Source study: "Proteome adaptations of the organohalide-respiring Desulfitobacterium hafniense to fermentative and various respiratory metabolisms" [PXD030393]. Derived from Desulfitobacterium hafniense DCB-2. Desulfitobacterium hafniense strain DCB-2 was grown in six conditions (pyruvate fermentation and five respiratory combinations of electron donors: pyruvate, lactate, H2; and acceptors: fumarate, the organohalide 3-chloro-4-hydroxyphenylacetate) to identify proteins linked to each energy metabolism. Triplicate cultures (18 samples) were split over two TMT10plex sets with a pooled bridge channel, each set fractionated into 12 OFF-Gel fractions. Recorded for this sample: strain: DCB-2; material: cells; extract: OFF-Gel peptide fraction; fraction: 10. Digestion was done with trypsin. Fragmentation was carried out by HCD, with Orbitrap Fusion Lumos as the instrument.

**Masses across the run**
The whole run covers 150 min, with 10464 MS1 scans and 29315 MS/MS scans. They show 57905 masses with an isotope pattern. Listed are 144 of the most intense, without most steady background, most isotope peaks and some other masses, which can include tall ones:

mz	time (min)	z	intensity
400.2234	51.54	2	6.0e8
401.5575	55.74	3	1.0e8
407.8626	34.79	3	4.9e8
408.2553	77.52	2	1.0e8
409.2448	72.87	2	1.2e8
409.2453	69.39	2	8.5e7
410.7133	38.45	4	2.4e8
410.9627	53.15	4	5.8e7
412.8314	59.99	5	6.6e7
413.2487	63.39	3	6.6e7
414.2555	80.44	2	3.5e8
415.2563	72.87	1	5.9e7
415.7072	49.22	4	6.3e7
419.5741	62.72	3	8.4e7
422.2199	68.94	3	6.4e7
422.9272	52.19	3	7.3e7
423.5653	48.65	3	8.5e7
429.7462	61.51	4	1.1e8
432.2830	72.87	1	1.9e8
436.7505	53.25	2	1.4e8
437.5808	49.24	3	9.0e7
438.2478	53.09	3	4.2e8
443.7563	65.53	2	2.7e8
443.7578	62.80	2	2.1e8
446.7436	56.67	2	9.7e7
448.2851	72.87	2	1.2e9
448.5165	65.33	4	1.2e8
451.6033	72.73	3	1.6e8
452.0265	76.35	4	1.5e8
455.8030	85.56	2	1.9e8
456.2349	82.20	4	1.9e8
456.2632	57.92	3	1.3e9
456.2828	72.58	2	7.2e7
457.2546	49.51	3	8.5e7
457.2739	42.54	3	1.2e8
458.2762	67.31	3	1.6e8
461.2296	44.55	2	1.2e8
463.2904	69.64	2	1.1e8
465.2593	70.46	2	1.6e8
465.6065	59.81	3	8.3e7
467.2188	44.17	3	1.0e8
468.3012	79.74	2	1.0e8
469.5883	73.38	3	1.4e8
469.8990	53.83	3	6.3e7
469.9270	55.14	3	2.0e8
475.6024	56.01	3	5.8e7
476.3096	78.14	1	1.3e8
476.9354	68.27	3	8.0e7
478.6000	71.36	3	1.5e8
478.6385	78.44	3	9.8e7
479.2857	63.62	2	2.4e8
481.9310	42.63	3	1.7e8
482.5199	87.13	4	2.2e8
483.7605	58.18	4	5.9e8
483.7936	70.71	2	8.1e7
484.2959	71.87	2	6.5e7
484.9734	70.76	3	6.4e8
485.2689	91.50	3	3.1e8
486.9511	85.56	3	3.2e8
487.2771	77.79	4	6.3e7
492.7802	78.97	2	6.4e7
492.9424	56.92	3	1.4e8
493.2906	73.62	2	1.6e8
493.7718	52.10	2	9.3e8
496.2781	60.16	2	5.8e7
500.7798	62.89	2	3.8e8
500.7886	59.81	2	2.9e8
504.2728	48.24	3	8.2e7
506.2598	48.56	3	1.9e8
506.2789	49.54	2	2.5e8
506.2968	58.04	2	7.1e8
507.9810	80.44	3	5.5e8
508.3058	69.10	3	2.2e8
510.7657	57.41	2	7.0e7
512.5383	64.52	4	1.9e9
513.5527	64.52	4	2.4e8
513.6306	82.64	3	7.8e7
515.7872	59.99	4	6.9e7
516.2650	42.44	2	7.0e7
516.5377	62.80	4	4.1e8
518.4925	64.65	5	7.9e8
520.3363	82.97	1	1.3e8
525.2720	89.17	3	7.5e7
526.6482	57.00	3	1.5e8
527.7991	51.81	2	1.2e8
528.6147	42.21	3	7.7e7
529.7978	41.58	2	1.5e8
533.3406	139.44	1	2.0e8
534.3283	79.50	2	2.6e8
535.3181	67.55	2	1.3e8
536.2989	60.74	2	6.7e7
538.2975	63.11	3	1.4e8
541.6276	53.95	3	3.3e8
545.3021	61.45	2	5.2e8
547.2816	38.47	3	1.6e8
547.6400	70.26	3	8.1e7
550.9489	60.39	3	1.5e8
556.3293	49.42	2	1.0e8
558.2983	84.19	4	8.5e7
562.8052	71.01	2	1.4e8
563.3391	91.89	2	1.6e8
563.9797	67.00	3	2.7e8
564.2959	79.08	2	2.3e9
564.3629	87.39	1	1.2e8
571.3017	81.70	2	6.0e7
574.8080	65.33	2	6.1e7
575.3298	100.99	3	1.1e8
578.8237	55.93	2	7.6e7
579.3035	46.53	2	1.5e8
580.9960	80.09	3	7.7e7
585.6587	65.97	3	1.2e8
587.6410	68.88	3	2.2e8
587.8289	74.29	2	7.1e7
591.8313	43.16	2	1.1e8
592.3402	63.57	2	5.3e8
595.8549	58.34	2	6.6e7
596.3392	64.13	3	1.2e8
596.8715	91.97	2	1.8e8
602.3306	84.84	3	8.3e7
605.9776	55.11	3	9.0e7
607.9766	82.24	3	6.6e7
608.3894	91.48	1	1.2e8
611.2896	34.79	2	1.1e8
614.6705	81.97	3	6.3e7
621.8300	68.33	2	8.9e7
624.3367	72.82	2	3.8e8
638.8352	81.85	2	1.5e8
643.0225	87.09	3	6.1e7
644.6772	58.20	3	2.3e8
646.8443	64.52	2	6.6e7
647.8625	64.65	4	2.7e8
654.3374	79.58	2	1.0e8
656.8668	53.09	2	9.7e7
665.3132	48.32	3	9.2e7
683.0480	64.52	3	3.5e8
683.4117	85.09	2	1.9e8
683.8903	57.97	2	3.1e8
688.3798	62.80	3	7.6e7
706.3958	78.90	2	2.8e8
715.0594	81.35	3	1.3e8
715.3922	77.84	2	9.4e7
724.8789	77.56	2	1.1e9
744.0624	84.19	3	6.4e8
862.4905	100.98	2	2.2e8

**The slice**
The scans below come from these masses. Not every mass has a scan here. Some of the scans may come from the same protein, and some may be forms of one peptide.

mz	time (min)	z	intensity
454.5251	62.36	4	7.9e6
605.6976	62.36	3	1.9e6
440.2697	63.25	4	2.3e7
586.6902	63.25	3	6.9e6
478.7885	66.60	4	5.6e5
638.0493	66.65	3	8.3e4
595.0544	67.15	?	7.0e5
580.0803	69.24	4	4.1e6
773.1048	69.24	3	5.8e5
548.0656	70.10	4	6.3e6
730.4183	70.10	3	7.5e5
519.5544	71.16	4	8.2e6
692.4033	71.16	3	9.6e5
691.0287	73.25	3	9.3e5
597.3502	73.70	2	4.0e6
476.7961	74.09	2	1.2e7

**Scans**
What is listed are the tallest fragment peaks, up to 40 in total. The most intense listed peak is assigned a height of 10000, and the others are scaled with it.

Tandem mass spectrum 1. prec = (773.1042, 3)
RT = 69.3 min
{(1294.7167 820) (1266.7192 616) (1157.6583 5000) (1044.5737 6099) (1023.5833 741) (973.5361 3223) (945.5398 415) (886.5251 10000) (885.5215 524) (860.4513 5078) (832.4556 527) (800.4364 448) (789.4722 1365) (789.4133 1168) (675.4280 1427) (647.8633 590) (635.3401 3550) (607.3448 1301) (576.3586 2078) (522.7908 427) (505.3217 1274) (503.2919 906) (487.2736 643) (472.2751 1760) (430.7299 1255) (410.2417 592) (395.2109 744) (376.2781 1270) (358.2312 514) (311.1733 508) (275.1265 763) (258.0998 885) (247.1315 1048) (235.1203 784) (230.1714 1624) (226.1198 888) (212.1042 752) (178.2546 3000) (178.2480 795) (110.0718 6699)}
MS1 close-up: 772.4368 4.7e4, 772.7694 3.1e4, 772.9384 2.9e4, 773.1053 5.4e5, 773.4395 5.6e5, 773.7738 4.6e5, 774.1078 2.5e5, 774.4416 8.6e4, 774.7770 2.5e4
Suggested sequence: [TMT6plex]-QNYPGAIAIHHPNVAEK[TMT6plex], 0.99
Ion assignments: 110.0718 -> imm(H), 212.1042 -> int PN, 226.1198 -> int PGA, 230.1714 -> intact tag, 235.1203 -> int HP, 247.1315 -> int HH-CO, 275.1265 -> int HH, 311.1733 -> int PNV, 358.2312 -> b1, 376.2781 -> y1, 410.2417 -> int PGAIA, 472.2751 -> b2, 503.2919 -> y7-H2O^2, 505.3217 -> y2, 576.3586 -> y3, 607.3448 -> a3, 635.3401 -> b3, 647.8633 -> b10^2, 675.4280 -> y4, 789.4133 -> b5, 789.4722 -> y5, 832.4556 -> a6, 860.4513 -> b6, 886.5251 -> y6, 945.5398 -> a7, 973.5361 -> b7, 1023.5833 -> y7, 1044.5737 -> b8, 1157.6583 -> b9, 1266.7192 -> a10, 1294.7167 -> b10

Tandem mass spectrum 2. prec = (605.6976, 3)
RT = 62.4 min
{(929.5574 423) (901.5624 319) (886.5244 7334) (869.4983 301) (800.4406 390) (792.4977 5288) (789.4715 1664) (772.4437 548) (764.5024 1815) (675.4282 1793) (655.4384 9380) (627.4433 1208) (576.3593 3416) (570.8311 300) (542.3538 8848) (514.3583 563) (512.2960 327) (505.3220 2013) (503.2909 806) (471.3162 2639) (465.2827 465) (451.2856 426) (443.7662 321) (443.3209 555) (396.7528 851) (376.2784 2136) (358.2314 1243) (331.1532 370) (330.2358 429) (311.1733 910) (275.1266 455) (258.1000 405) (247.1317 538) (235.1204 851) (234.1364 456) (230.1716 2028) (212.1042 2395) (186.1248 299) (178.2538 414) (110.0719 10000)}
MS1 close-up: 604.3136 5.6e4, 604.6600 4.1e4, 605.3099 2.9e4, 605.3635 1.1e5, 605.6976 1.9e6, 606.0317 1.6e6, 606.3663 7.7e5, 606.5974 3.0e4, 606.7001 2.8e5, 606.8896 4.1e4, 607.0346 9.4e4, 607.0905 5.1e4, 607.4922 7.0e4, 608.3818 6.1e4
Relative to scan 1, the neutral mass is about 502.22 Da lighter. Recurring here: that scan's y1, y2, y3, y4, y5 and y6. Shifted by that mass: scan 1's b6 to 358.2314 (b2 here), b7 to 471.3162 (b3 here), b8 to 542.3538 (b4 here), b9 to 655.4384 (b5 here), b10 to 792.4977 (b6 here).
Suggested sequence: [TMT6plex]-GAIAIHHPNVAEK[TMT6plex], 0.99
Ion assignments: 110.0719 -> imm(H), 212.1042 -> int PN, 230.1716 -> intact tag, 235.1204 -> int HP, 247.1317 -> int HH-CO, 275.1266 -> int HH, 311.1733 -> int PNV, 330.2358 -> a2, 358.2314 -> b2, 376.2784 -> y1, 396.7528 -> b6^2, 443.3209 -> a3, 443.7662 -> y6^2, 465.2827 -> b7^2, 471.3162 -> b3, 503.2909 -> y7-H2O^2, 505.3220 -> y2, 512.2960 -> y7^2, 514.3583 -> a4, 542.3538 -> b4, 570.8311 -> b9^2, 576.3593 -> y3, 627.4433 -> a5, 655.4384 -> b5, 675.4282 -> y4, 764.5024 -> a6, 772.4437 -> y5-NH3, 789.4715 -> y5, 792.4977 -> b6, 869.4983 -> y6-NH3, 886.5244 -> y6, 901.5624 -> a7, 929.5574 -> b7

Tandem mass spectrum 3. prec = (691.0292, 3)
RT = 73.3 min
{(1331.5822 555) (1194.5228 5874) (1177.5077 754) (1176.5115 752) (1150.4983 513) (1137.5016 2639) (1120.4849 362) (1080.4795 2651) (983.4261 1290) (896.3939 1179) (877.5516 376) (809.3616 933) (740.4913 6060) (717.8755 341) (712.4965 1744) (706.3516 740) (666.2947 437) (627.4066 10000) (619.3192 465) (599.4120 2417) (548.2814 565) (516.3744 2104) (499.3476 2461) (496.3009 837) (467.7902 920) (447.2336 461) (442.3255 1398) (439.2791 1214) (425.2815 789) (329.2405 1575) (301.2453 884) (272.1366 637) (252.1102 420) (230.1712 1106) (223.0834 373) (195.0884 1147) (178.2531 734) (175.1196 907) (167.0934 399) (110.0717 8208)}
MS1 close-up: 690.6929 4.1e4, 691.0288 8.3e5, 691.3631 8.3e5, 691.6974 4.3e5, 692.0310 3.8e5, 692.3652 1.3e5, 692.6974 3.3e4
Suggested sequence: [TMT6plex]-VLGQLHGGPSSCSATGTNR, 0.99
Ion assignments: 110.0717 -> imm(H), 167.0934 -> int HG-CO, 175.1196 -> y1, 195.0884 -> int HG, 230.1712 -> intact tag, 252.1102 -> int HGG, 272.1366 -> y2-NH3, 301.2453 -> a1, 329.2405 -> b1, 439.2791 -> b6^2, 442.3255 -> b2, 447.2336 -> y4, 467.7902 -> b7^2, 496.3009 -> b8^2, 499.3476 -> b3, 548.2814 -> y5, 599.4120 -> a4, 619.3192 -> y6, 627.4066 -> b4, 666.2947 -> y14^2, 706.3516 -> y7, 712.4965 -> a5, 717.8755 -> b13-H2O^2, 740.4913 -> b5, 809.3616 -> y8, 877.5516 -> b6, 896.3939 -> y9, 983.4261 -> y10, 1080.4795 -> y11, 1120.4849 -> y12-NH3, 1137.5016 -> y12, 1176.5115 -> y13-H2O, 1177.5077 -> y13-NH3, 1194.5228 -> y13, 1331.5822 -> y14

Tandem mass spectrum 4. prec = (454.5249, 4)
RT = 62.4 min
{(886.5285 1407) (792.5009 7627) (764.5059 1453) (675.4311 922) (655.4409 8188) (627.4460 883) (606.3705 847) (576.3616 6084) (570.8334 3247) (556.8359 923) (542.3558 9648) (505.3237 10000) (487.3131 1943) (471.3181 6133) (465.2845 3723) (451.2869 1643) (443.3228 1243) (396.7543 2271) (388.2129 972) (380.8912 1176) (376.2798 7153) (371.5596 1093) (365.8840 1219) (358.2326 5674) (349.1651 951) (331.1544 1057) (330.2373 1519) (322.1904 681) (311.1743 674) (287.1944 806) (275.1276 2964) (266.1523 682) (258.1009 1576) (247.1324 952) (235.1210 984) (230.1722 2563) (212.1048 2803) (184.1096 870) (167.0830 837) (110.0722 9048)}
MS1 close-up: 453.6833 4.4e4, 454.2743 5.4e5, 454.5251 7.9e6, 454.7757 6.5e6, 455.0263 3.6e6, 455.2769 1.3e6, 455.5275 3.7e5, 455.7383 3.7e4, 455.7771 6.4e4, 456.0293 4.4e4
The same neutral mass as scan 2, at another charge and at about the same time. The peaks in common include that scan's b6^2, b7^2, b9^2, y1, y2, y3, y4 and y6.
Suggested sequence: [TMT6plex]-GAIAIHHPNVAEK[TMT6plex], 0.99
Ion assignments: 110.0722 -> imm(H), 184.1096 -> int PN-CO, 212.1048 -> int PN, 230.1722 -> intact tag, 235.1210 -> int HP, 247.1324 -> int HH-CO, 275.1276 -> int HH, 287.1944 -> b1, 311.1743 -> int PNV, 322.1904 -> int AIH, 330.2373 -> a2, 349.1651 -> int HPN, 358.2326 -> b2, 376.2798 -> y1, 380.8912 -> b9^3, 388.2129 -> int IHH, 396.7543 -> b6^2, 443.3228 -> a3, 465.2845 -> b7^2, 471.3181 -> b3, 487.3131 -> y2-H2O, 505.3237 -> y2, 542.3558 -> b4, 570.8334 -> b9^2, 576.3616 -> y3, 627.4460 -> a5, 655.4409 -> b5, 675.4311 -> y4, 764.5059 -> a6, 792.5009 -> b6, 886.5285 -> y6

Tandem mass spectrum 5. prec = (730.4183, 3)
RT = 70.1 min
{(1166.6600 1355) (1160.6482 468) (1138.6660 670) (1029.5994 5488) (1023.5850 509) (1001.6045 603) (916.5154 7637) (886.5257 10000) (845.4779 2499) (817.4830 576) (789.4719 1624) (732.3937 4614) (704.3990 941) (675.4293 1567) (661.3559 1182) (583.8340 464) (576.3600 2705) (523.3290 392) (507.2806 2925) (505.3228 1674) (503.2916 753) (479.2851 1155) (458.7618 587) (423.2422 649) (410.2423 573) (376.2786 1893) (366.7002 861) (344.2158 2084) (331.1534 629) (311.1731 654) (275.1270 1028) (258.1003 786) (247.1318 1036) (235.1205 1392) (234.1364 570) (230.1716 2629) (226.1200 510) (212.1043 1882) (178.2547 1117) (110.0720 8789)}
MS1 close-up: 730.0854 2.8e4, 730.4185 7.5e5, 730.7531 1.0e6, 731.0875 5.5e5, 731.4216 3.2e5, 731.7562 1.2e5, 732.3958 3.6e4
Relative to scan 1, this peptide measures about 128.06 Da lighter. Shared peaks include that scan's y1, y2, y3, y4, y5, y6 and y7. Moved by the same mass: scan 1's b2 to 344.2158 (b1 here), b3 to 507.2806 (b2 here), b5 to 661.3559 (b4 here), b6 to 732.3937 (b5 here), b7 to 845.4779 (b6 here).
Suggested sequence: [TMT6plex]-NYPGAIAIHHPNVAEK[TMT6plex], 0.99
Ion assignments: 110.0720 -> imm(H), 212.1043 -> int PN, 226.1200 -> int PGA, 230.1716 -> intact tag, 235.1205 -> int HP, 247.1318 -> int HH-CO, 275.1270 -> int HH, 311.1731 -> int PNV, 344.2158 -> b1, 376.2786 -> y1, 410.2423 -> int PGAIA, 479.2851 -> a2, 503.2916 -> y7-H2O^2, 505.3228 -> y2, 507.2806 -> b2, 523.3290 -> int PGAIAI, 576.3600 -> y3, 583.8340 -> b9^2, 661.3559 -> b4, 675.4293 -> y4, 704.3990 -> a5, 732.3937 -> b5, 789.4719 -> y5, 817.4830 -> a6, 845.4779 -> b6, 886.5257 -> y6, 916.5154 -> b7, 1001.6045 -> a8, 1023.5850 -> y7, 1029.5994 -> b8, 1138.6660 -> a9, 1160.6482 -> y8, 1166.6600 -> b9

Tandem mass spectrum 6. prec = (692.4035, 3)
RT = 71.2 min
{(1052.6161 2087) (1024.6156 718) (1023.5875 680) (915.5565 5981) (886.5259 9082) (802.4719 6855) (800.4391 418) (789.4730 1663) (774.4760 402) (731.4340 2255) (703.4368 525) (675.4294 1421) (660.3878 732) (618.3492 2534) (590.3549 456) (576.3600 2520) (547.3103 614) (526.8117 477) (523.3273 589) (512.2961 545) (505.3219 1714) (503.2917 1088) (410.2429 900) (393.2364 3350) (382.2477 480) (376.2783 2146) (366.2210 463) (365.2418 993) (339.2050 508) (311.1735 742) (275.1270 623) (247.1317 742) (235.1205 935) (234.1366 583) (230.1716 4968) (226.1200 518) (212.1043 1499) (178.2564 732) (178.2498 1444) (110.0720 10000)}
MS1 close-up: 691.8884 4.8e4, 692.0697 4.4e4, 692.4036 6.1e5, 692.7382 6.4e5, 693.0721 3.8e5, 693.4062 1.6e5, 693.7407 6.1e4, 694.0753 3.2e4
Against scan 5, the neutral mass is about 114.04 Da lighter. Recurring here: scan 5's y1, y2, y3, y4, y5, y6 and y7. Moved by the same mass: that scan's b2 to 393.2364 (b1 here), b4 to 547.3103 (b3 here), b5 to 618.3492 (b4 here), b6 to 731.4340 (b5 here), b7 to 802.4719 (b6 here).
Suggested sequence: [TMT6plex]-YPGAIAIHHPNVAEK[TMT6plex], 0.99
Ion assignments: 110.0720 -> imm(H), 212.1043 -> int PN, 226.1200 -> int PGA, 230.1716 -> intact tag, 235.1205 -> int HP, 247.1317 -> int HH-CO, 275.1270 -> int HH, 311.1735 -> int PNV, 339.2050 -> int PGAI, 365.2418 -> a1, 376.2783 -> y1, 393.2364 -> b1, 410.2429 -> int PGAIA, 503.2917 -> y7-H2O^2, 505.3219 -> y2, 512.2961 -> y7^2, 523.3273 -> int PGAIAI, 526.8117 -> b8^2, 547.3103 -> b3, 576.3600 -> y3, 590.3549 -> a4, 618.3492 -> b4, 675.4294 -> y4, 703.4368 -> a5, 731.4340 -> b5, 774.4760 -> a6, 789.4730 -> y5, 802.4719 -> b6, 886.5259 -> y6, 915.5565 -> b7, 1023.5875 -> y7, 1024.6156 -> a8, 1052.6161 -> b8

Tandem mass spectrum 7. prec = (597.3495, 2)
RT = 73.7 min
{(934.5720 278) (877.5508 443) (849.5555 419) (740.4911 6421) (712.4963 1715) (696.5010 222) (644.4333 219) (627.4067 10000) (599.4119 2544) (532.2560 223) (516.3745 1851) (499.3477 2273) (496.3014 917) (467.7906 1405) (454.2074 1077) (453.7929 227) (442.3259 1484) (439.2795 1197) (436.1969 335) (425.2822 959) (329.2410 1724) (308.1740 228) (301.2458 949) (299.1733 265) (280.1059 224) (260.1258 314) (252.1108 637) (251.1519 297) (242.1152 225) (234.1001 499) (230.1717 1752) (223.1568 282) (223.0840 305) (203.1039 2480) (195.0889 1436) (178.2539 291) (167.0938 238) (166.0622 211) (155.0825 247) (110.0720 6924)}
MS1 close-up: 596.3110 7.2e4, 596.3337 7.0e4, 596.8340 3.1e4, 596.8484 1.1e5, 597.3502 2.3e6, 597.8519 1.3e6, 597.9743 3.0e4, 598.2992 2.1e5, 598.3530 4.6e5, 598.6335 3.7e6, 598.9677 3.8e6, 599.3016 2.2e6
Relative to scan 3, this peptide measures about 877.38 Da lighter. The peaks in common include that scan's b2, b3, b4, b5, b6, b6^2, b7^2 and b8^2. Shifted by that mass: that scan's y11 to 203.1039 (y2 here), y12 to 260.1258 (y3 here), y14 to 454.2074 (y5 here).
Suggested sequence: [TMT6plex]-VLGQLHGGPS, 0.99
Ion assignments: 110.0720 -> imm(H), 155.0825 -> int GP, 167.0938 -> int HG-CO, 195.0889 -> int HG, 203.1039 -> y2, 223.1568 -> int LH-CO, 230.1717 -> intact tag, 242.1152 -> y3-H2O, 251.1519 -> int LH, 252.1108 -> int HGG, 260.1258 -> y3, 299.1733 -> int LGQ, 301.2458 -> a1, 308.1740 -> int LHG, 329.2410 -> b1, 436.1969 -> y5-H2O, 439.2795 -> b6^2, 442.3259 -> b2, 454.2074 -> y5, 467.7906 -> b7^2, 496.3014 -> b8^2, 499.3477 -> b3, 599.4119 -> a4, 627.4067 -> b4, 712.4963 -> a5, 740.4911 -> b5, 849.5555 -> a6, 877.5508 -> b6, 934.5720 -> b7

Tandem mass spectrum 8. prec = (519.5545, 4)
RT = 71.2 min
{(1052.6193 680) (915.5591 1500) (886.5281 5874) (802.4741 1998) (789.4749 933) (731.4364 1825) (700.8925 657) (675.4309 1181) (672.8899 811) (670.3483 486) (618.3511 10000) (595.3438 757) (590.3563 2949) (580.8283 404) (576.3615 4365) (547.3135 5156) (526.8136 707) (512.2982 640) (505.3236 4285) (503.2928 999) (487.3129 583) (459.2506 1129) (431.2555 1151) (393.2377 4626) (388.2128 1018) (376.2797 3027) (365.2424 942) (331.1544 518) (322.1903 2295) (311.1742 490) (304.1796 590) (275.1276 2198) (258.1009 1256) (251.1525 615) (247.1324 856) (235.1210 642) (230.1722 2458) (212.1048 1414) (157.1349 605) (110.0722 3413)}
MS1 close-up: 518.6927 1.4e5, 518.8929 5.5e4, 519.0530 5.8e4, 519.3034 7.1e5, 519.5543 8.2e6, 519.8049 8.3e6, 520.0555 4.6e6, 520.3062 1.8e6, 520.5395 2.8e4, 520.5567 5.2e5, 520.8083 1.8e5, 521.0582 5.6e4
Same neutral mass as scan 6, at another charge and at about the same time. The peaks in common include scan 6's b8^2, y1, y2, y3, y4, y5, y6 and y7^2.
Suggested sequence: [TMT6plex]-YPGAIAIHHPNVAEK[TMT6plex], 0.99
Ion assignments: 110.0722 -> imm(H), 212.1048 -> int PN, 230.1722 -> intact tag, 235.1210 -> int HP, 247.1324 -> int HH-CO, 251.1525 -> int IH, 275.1276 -> int HH, 311.1742 -> int PNV, 322.1903 -> int AIH, 365.2424 -> a1, 376.2797 -> y1, 388.2128 -> int IHH, 393.2377 -> b1, 459.2506 -> int AIHH, 487.3129 -> y2-H2O, 503.2928 -> y7-H2O^2, 505.3236 -> y2, 512.2982 -> y7^2, 526.8136 -> b8^2, 547.3135 -> b3, 576.3615 -> y3, 580.8283 -> y8^2, 590.3563 -> a4, 595.3438 -> b9^2, 618.3511 -> b4, 672.8899 -> y10^2, 675.4309 -> y4, 700.8925 -> b11^2, 731.4364 -> b5, 789.4749 -> y5, 802.4741 -> b6, 886.5281 -> y6, 915.5591 -> b7, 1052.6193 -> b8

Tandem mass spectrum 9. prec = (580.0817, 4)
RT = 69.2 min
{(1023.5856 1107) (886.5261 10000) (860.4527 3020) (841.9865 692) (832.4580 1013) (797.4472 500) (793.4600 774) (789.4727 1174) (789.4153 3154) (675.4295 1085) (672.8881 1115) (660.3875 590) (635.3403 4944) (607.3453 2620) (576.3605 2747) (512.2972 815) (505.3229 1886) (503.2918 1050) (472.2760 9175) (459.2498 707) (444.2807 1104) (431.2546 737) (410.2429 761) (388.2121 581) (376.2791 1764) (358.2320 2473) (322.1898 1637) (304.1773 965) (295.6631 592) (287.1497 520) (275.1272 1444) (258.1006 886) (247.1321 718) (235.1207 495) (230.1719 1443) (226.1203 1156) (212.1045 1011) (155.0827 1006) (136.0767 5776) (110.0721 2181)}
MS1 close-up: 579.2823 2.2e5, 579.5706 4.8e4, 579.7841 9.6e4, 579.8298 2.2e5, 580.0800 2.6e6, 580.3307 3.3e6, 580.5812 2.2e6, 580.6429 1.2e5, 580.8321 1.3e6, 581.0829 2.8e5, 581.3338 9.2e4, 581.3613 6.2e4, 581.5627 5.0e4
The same neutral mass as scan 1, in a different charge state and at about the same time. Shared peaks include that scan's b6, y1, y2, y3, y4, y5, y6 and y7.
Suggested sequence: [TMT6plex]-QNYPGAIAIHHPNVAEK[TMT6plex], 0.99
Ion assignments: 110.0721 -> imm(H), 136.0767 -> imm(Y), 155.0827 -> int PG, 212.1045 -> int PN, 226.1203 -> int PGA, 230.1719 -> intact tag, 235.1207 -> int HP, 247.1321 -> int HH-CO, 275.1272 -> int HH, 322.1898 -> int AIH, 358.2320 -> b1, 376.2791 -> y1, 388.2121 -> int IHH, 410.2429 -> int PGAIA, 444.2807 -> a2, 459.2498 -> int AIHH, 472.2760 -> b2, 503.2918 -> y7-H2O^2, 505.3229 -> y2, 512.2972 -> y7^2, 576.3605 -> y3, 607.3453 -> a3, 635.3403 -> b3, 672.8881 -> y10^2, 675.4295 -> y4, 789.4153 -> b5, 789.4727 -> y5, 793.4600 -> y13^2, 832.4580 -> a6, 841.9865 -> y14^2, 860.4527 -> b6, 886.5261 -> y6, 1023.5856 -> y7

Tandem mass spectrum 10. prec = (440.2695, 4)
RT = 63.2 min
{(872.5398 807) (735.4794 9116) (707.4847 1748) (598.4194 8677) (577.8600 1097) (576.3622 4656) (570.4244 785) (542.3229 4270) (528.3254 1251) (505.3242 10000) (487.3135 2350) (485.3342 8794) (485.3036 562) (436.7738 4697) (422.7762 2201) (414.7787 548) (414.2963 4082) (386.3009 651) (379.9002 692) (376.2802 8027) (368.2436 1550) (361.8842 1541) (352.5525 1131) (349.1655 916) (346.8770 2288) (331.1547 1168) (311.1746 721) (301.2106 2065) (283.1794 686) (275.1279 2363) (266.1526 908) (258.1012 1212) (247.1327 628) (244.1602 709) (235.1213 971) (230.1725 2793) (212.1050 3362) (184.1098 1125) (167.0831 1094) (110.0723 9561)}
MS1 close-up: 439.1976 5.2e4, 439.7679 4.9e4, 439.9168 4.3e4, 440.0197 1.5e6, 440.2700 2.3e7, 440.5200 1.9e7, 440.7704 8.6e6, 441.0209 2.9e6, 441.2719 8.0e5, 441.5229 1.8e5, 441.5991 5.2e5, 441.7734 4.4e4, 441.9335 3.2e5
Against scan 4, this peptide measures about 57.02 Da lighter. Recurring here: that scan's y1, y2 and y3. Shifted by that mass: scan 4's b2 to 301.2106 (b1 here), b3 to 414.2963 (b2 here), b4 to 485.3342 (b3 here), b5 to 598.4194 (b4 here), b6 to 735.4794 (b5 here).
Suggested sequence: [TMT6plex]-AIAIHHPNVAEK[TMT6plex], 0.99
Ion assignments: 110.0723 -> imm(H), 184.1098 -> int PN-CO, 212.1050 -> int PN, 230.1725 -> intact tag, 235.1213 -> int HP, 244.1602 -> y2-H2O^2, 247.1327 -> int HH-CO, 275.1279 -> int HH, 301.2106 -> b1, 311.1746 -> int PNV, 349.1655 -> int HPN, 361.8842 -> b8^3, 368.2436 -> b5^2, 376.2802 -> y1, 386.3009 -> a2, 414.2963 -> b2, 436.7738 -> b6^2, 485.3036 -> b7^2, 485.3342 -> b3, 487.3135 -> y2-H2O, 505.3242 -> y2, 542.3229 -> b8^2, 570.4244 -> a4, 576.3622 -> y3, 598.4194 -> b4, 707.4847 -> a5, 735.4794 -> b5, 872.5398 -> b6

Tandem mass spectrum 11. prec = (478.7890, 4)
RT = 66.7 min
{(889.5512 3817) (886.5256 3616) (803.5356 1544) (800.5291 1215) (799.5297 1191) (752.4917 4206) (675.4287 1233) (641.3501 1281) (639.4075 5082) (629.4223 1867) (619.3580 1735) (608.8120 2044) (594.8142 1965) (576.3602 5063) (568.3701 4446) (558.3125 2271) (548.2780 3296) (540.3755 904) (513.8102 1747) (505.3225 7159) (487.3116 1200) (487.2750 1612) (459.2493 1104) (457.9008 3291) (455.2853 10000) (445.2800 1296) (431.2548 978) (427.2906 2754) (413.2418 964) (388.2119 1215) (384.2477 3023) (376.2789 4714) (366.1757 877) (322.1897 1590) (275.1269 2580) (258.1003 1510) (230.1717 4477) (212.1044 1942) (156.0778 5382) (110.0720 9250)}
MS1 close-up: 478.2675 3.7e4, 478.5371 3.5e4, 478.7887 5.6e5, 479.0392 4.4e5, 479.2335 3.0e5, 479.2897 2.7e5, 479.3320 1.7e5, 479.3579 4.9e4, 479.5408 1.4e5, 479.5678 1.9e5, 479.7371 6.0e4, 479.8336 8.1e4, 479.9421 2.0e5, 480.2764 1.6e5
Against scan 2, the neutral mass is about 97.06 Da heavier. Shared peaks include scan 2's y1, y2, y3, y4 and y6. Moved by the same mass: scan 2's b2 to 455.2853 (b3 here), b3 to 568.3701 (b4 here), b4 to 639.4075 (b5 here), b5 to 752.4917 (b6 here), b6 to 889.5512 (b7 here).
Suggested sequence: [TMT6plex]-PGAIAIHHPNVAEK[TMT6plex], 0.99
Ion assignments: 110.0720 -> imm(H), 212.1044 -> int PN, 230.1717 -> intact tag, 275.1269 -> int HH, 322.1897 -> int AIH, 376.2789 -> y1, 384.2477 -> b2, 388.2119 -> int IHH, 413.2418 -> b10^3, 427.2906 -> a3, 445.2800 -> b7^2, 455.2853 -> b3, 459.2493 -> int AIHH, 487.3116 -> y2-H2O, 505.3225 -> y2, 513.8102 -> b8^2, 540.3755 -> a4, 568.3701 -> b4, 576.3602 -> y3, 619.3580 -> b10^2, 639.4075 -> b5, 675.4287 -> y4, 752.4917 -> b6, 886.5256 -> y6, 889.5512 -> b7

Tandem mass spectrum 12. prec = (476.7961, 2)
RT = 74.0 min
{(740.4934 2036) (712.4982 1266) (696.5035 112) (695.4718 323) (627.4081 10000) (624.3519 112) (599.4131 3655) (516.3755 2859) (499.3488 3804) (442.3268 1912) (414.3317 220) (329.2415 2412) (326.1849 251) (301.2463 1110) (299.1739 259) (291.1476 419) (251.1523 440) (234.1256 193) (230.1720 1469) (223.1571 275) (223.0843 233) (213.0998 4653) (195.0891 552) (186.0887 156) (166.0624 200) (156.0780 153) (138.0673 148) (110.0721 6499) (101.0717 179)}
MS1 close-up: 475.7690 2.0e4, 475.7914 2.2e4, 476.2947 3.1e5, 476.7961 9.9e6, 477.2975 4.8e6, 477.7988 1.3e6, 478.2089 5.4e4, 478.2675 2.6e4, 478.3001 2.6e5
Against scan 7, the neutral mass is about 241.11 Da lighter. Recurring here: scan 7's b1, b2, b3, b4 and b5. Shifted by that mass: that scan's y5 to 213.0998 (y2 here).
Suggested sequence: [TMT6plex]-VLGQLHG, 0.95
Ion assignments: 101.0717 -> imm(Q), 110.0721 -> imm(H), 186.0887 -> int GQ, 195.0891 -> y2-H2O, 213.0998 -> y2, 223.1571 -> int LH-CO, 230.1720 -> intact tag, 251.1523 -> int LH, 299.1739 -> int LGQ, 301.2463 -> a1, 326.1849 -> y3, 329.2415 -> b1, 414.3317 -> a2, 442.3268 -> b2, 499.3488 -> b3, 599.4131 -> a4, 624.3519 -> y6, 627.4081 -> b4, 712.4982 -> a5, 740.4934 -> b5

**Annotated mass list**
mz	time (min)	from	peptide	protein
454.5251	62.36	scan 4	[TMT6plex]-GAIAIHHPNVAEK[TMT6plex]	Protease 1 (P15636) of Achromobacter lyticus, a contaminant
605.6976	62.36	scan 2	[TMT6plex]-GAIAIHHPNVAEK[TMT6plex]	Protease 1 (P15636) of Achromobacter lyticus, a contaminant
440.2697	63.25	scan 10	[TMT6plex]-AIAIHHPNVAEK[TMT6plex]	Protease 1 (P15636) of Achromobacter lyticus, a contaminant
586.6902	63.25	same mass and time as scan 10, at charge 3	[TMT6plex]-AIAIHHPNVAEK[TMT6plex]	Protease 1 (P15636) of Achromobacter lyticus, a contaminant
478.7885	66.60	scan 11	[TMT6plex]-PGAIAIHHPNVAEK[TMT6plex]	Protease 1 (P15636) of Achromobacter lyticus, a contaminant
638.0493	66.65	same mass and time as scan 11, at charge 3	[TMT6plex]-PGAIAIHHPNVAEK[TMT6plex]	Protease 1 (P15636) of Achromobacter lyticus, a contaminant
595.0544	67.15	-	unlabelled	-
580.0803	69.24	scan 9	[TMT6plex]-QNYPGAIAIHHPNVAEK[TMT6plex]	Protease 1 (P15636) of Achromobacter lyticus, a contaminant
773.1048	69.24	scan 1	[TMT6plex]-QNYPGAIAIHHPNVAEK[TMT6plex]	Protease 1 (P15636) of Achromobacter lyticus, a contaminant
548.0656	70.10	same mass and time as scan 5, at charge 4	[TMT6plex]-NYPGAIAIHHPNVAEK[TMT6plex]	Protease 1 (P15636) of Achromobacter lyticus, a contaminant
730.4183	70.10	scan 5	[TMT6plex]-NYPGAIAIHHPNVAEK[TMT6plex]	Protease 1 (P15636) of Achromobacter lyticus, a contaminant
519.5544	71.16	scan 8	[TMT6plex]-YPGAIAIHHPNVAEK[TMT6plex]	Protease 1 (P15636) of Achromobacter lyticus, a contaminant
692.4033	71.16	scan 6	[TMT6plex]-YPGAIAIHHPNVAEK[TMT6plex]	Protease 1 (P15636) of Achromobacter lyticus, a contaminant
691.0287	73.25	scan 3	[TMT6plex]-VLGQLHGGPSSCSATGTNR	Protease 1 (P15636) of Achromobacter lyticus, a contaminant
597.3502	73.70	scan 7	[TMT6plex]-VLGQLHGGPS	Protease 1 (P15636) of Achromobacter lyticus, a contaminant
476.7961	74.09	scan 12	[TMT6plex]-VLGQLHG	Protease 1 (P15636) of Achromobacter lyticus, a contaminant

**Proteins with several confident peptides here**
- Scans 1, 2, 3, 4, 5, 6, 7, 8, 9, 10, 11 and 12: 9 peptides of Protease 1 (P15636, Achromobacter lyticus), a common contaminant. These scans cover residues 344-360 and 410-428 of its 653 residues.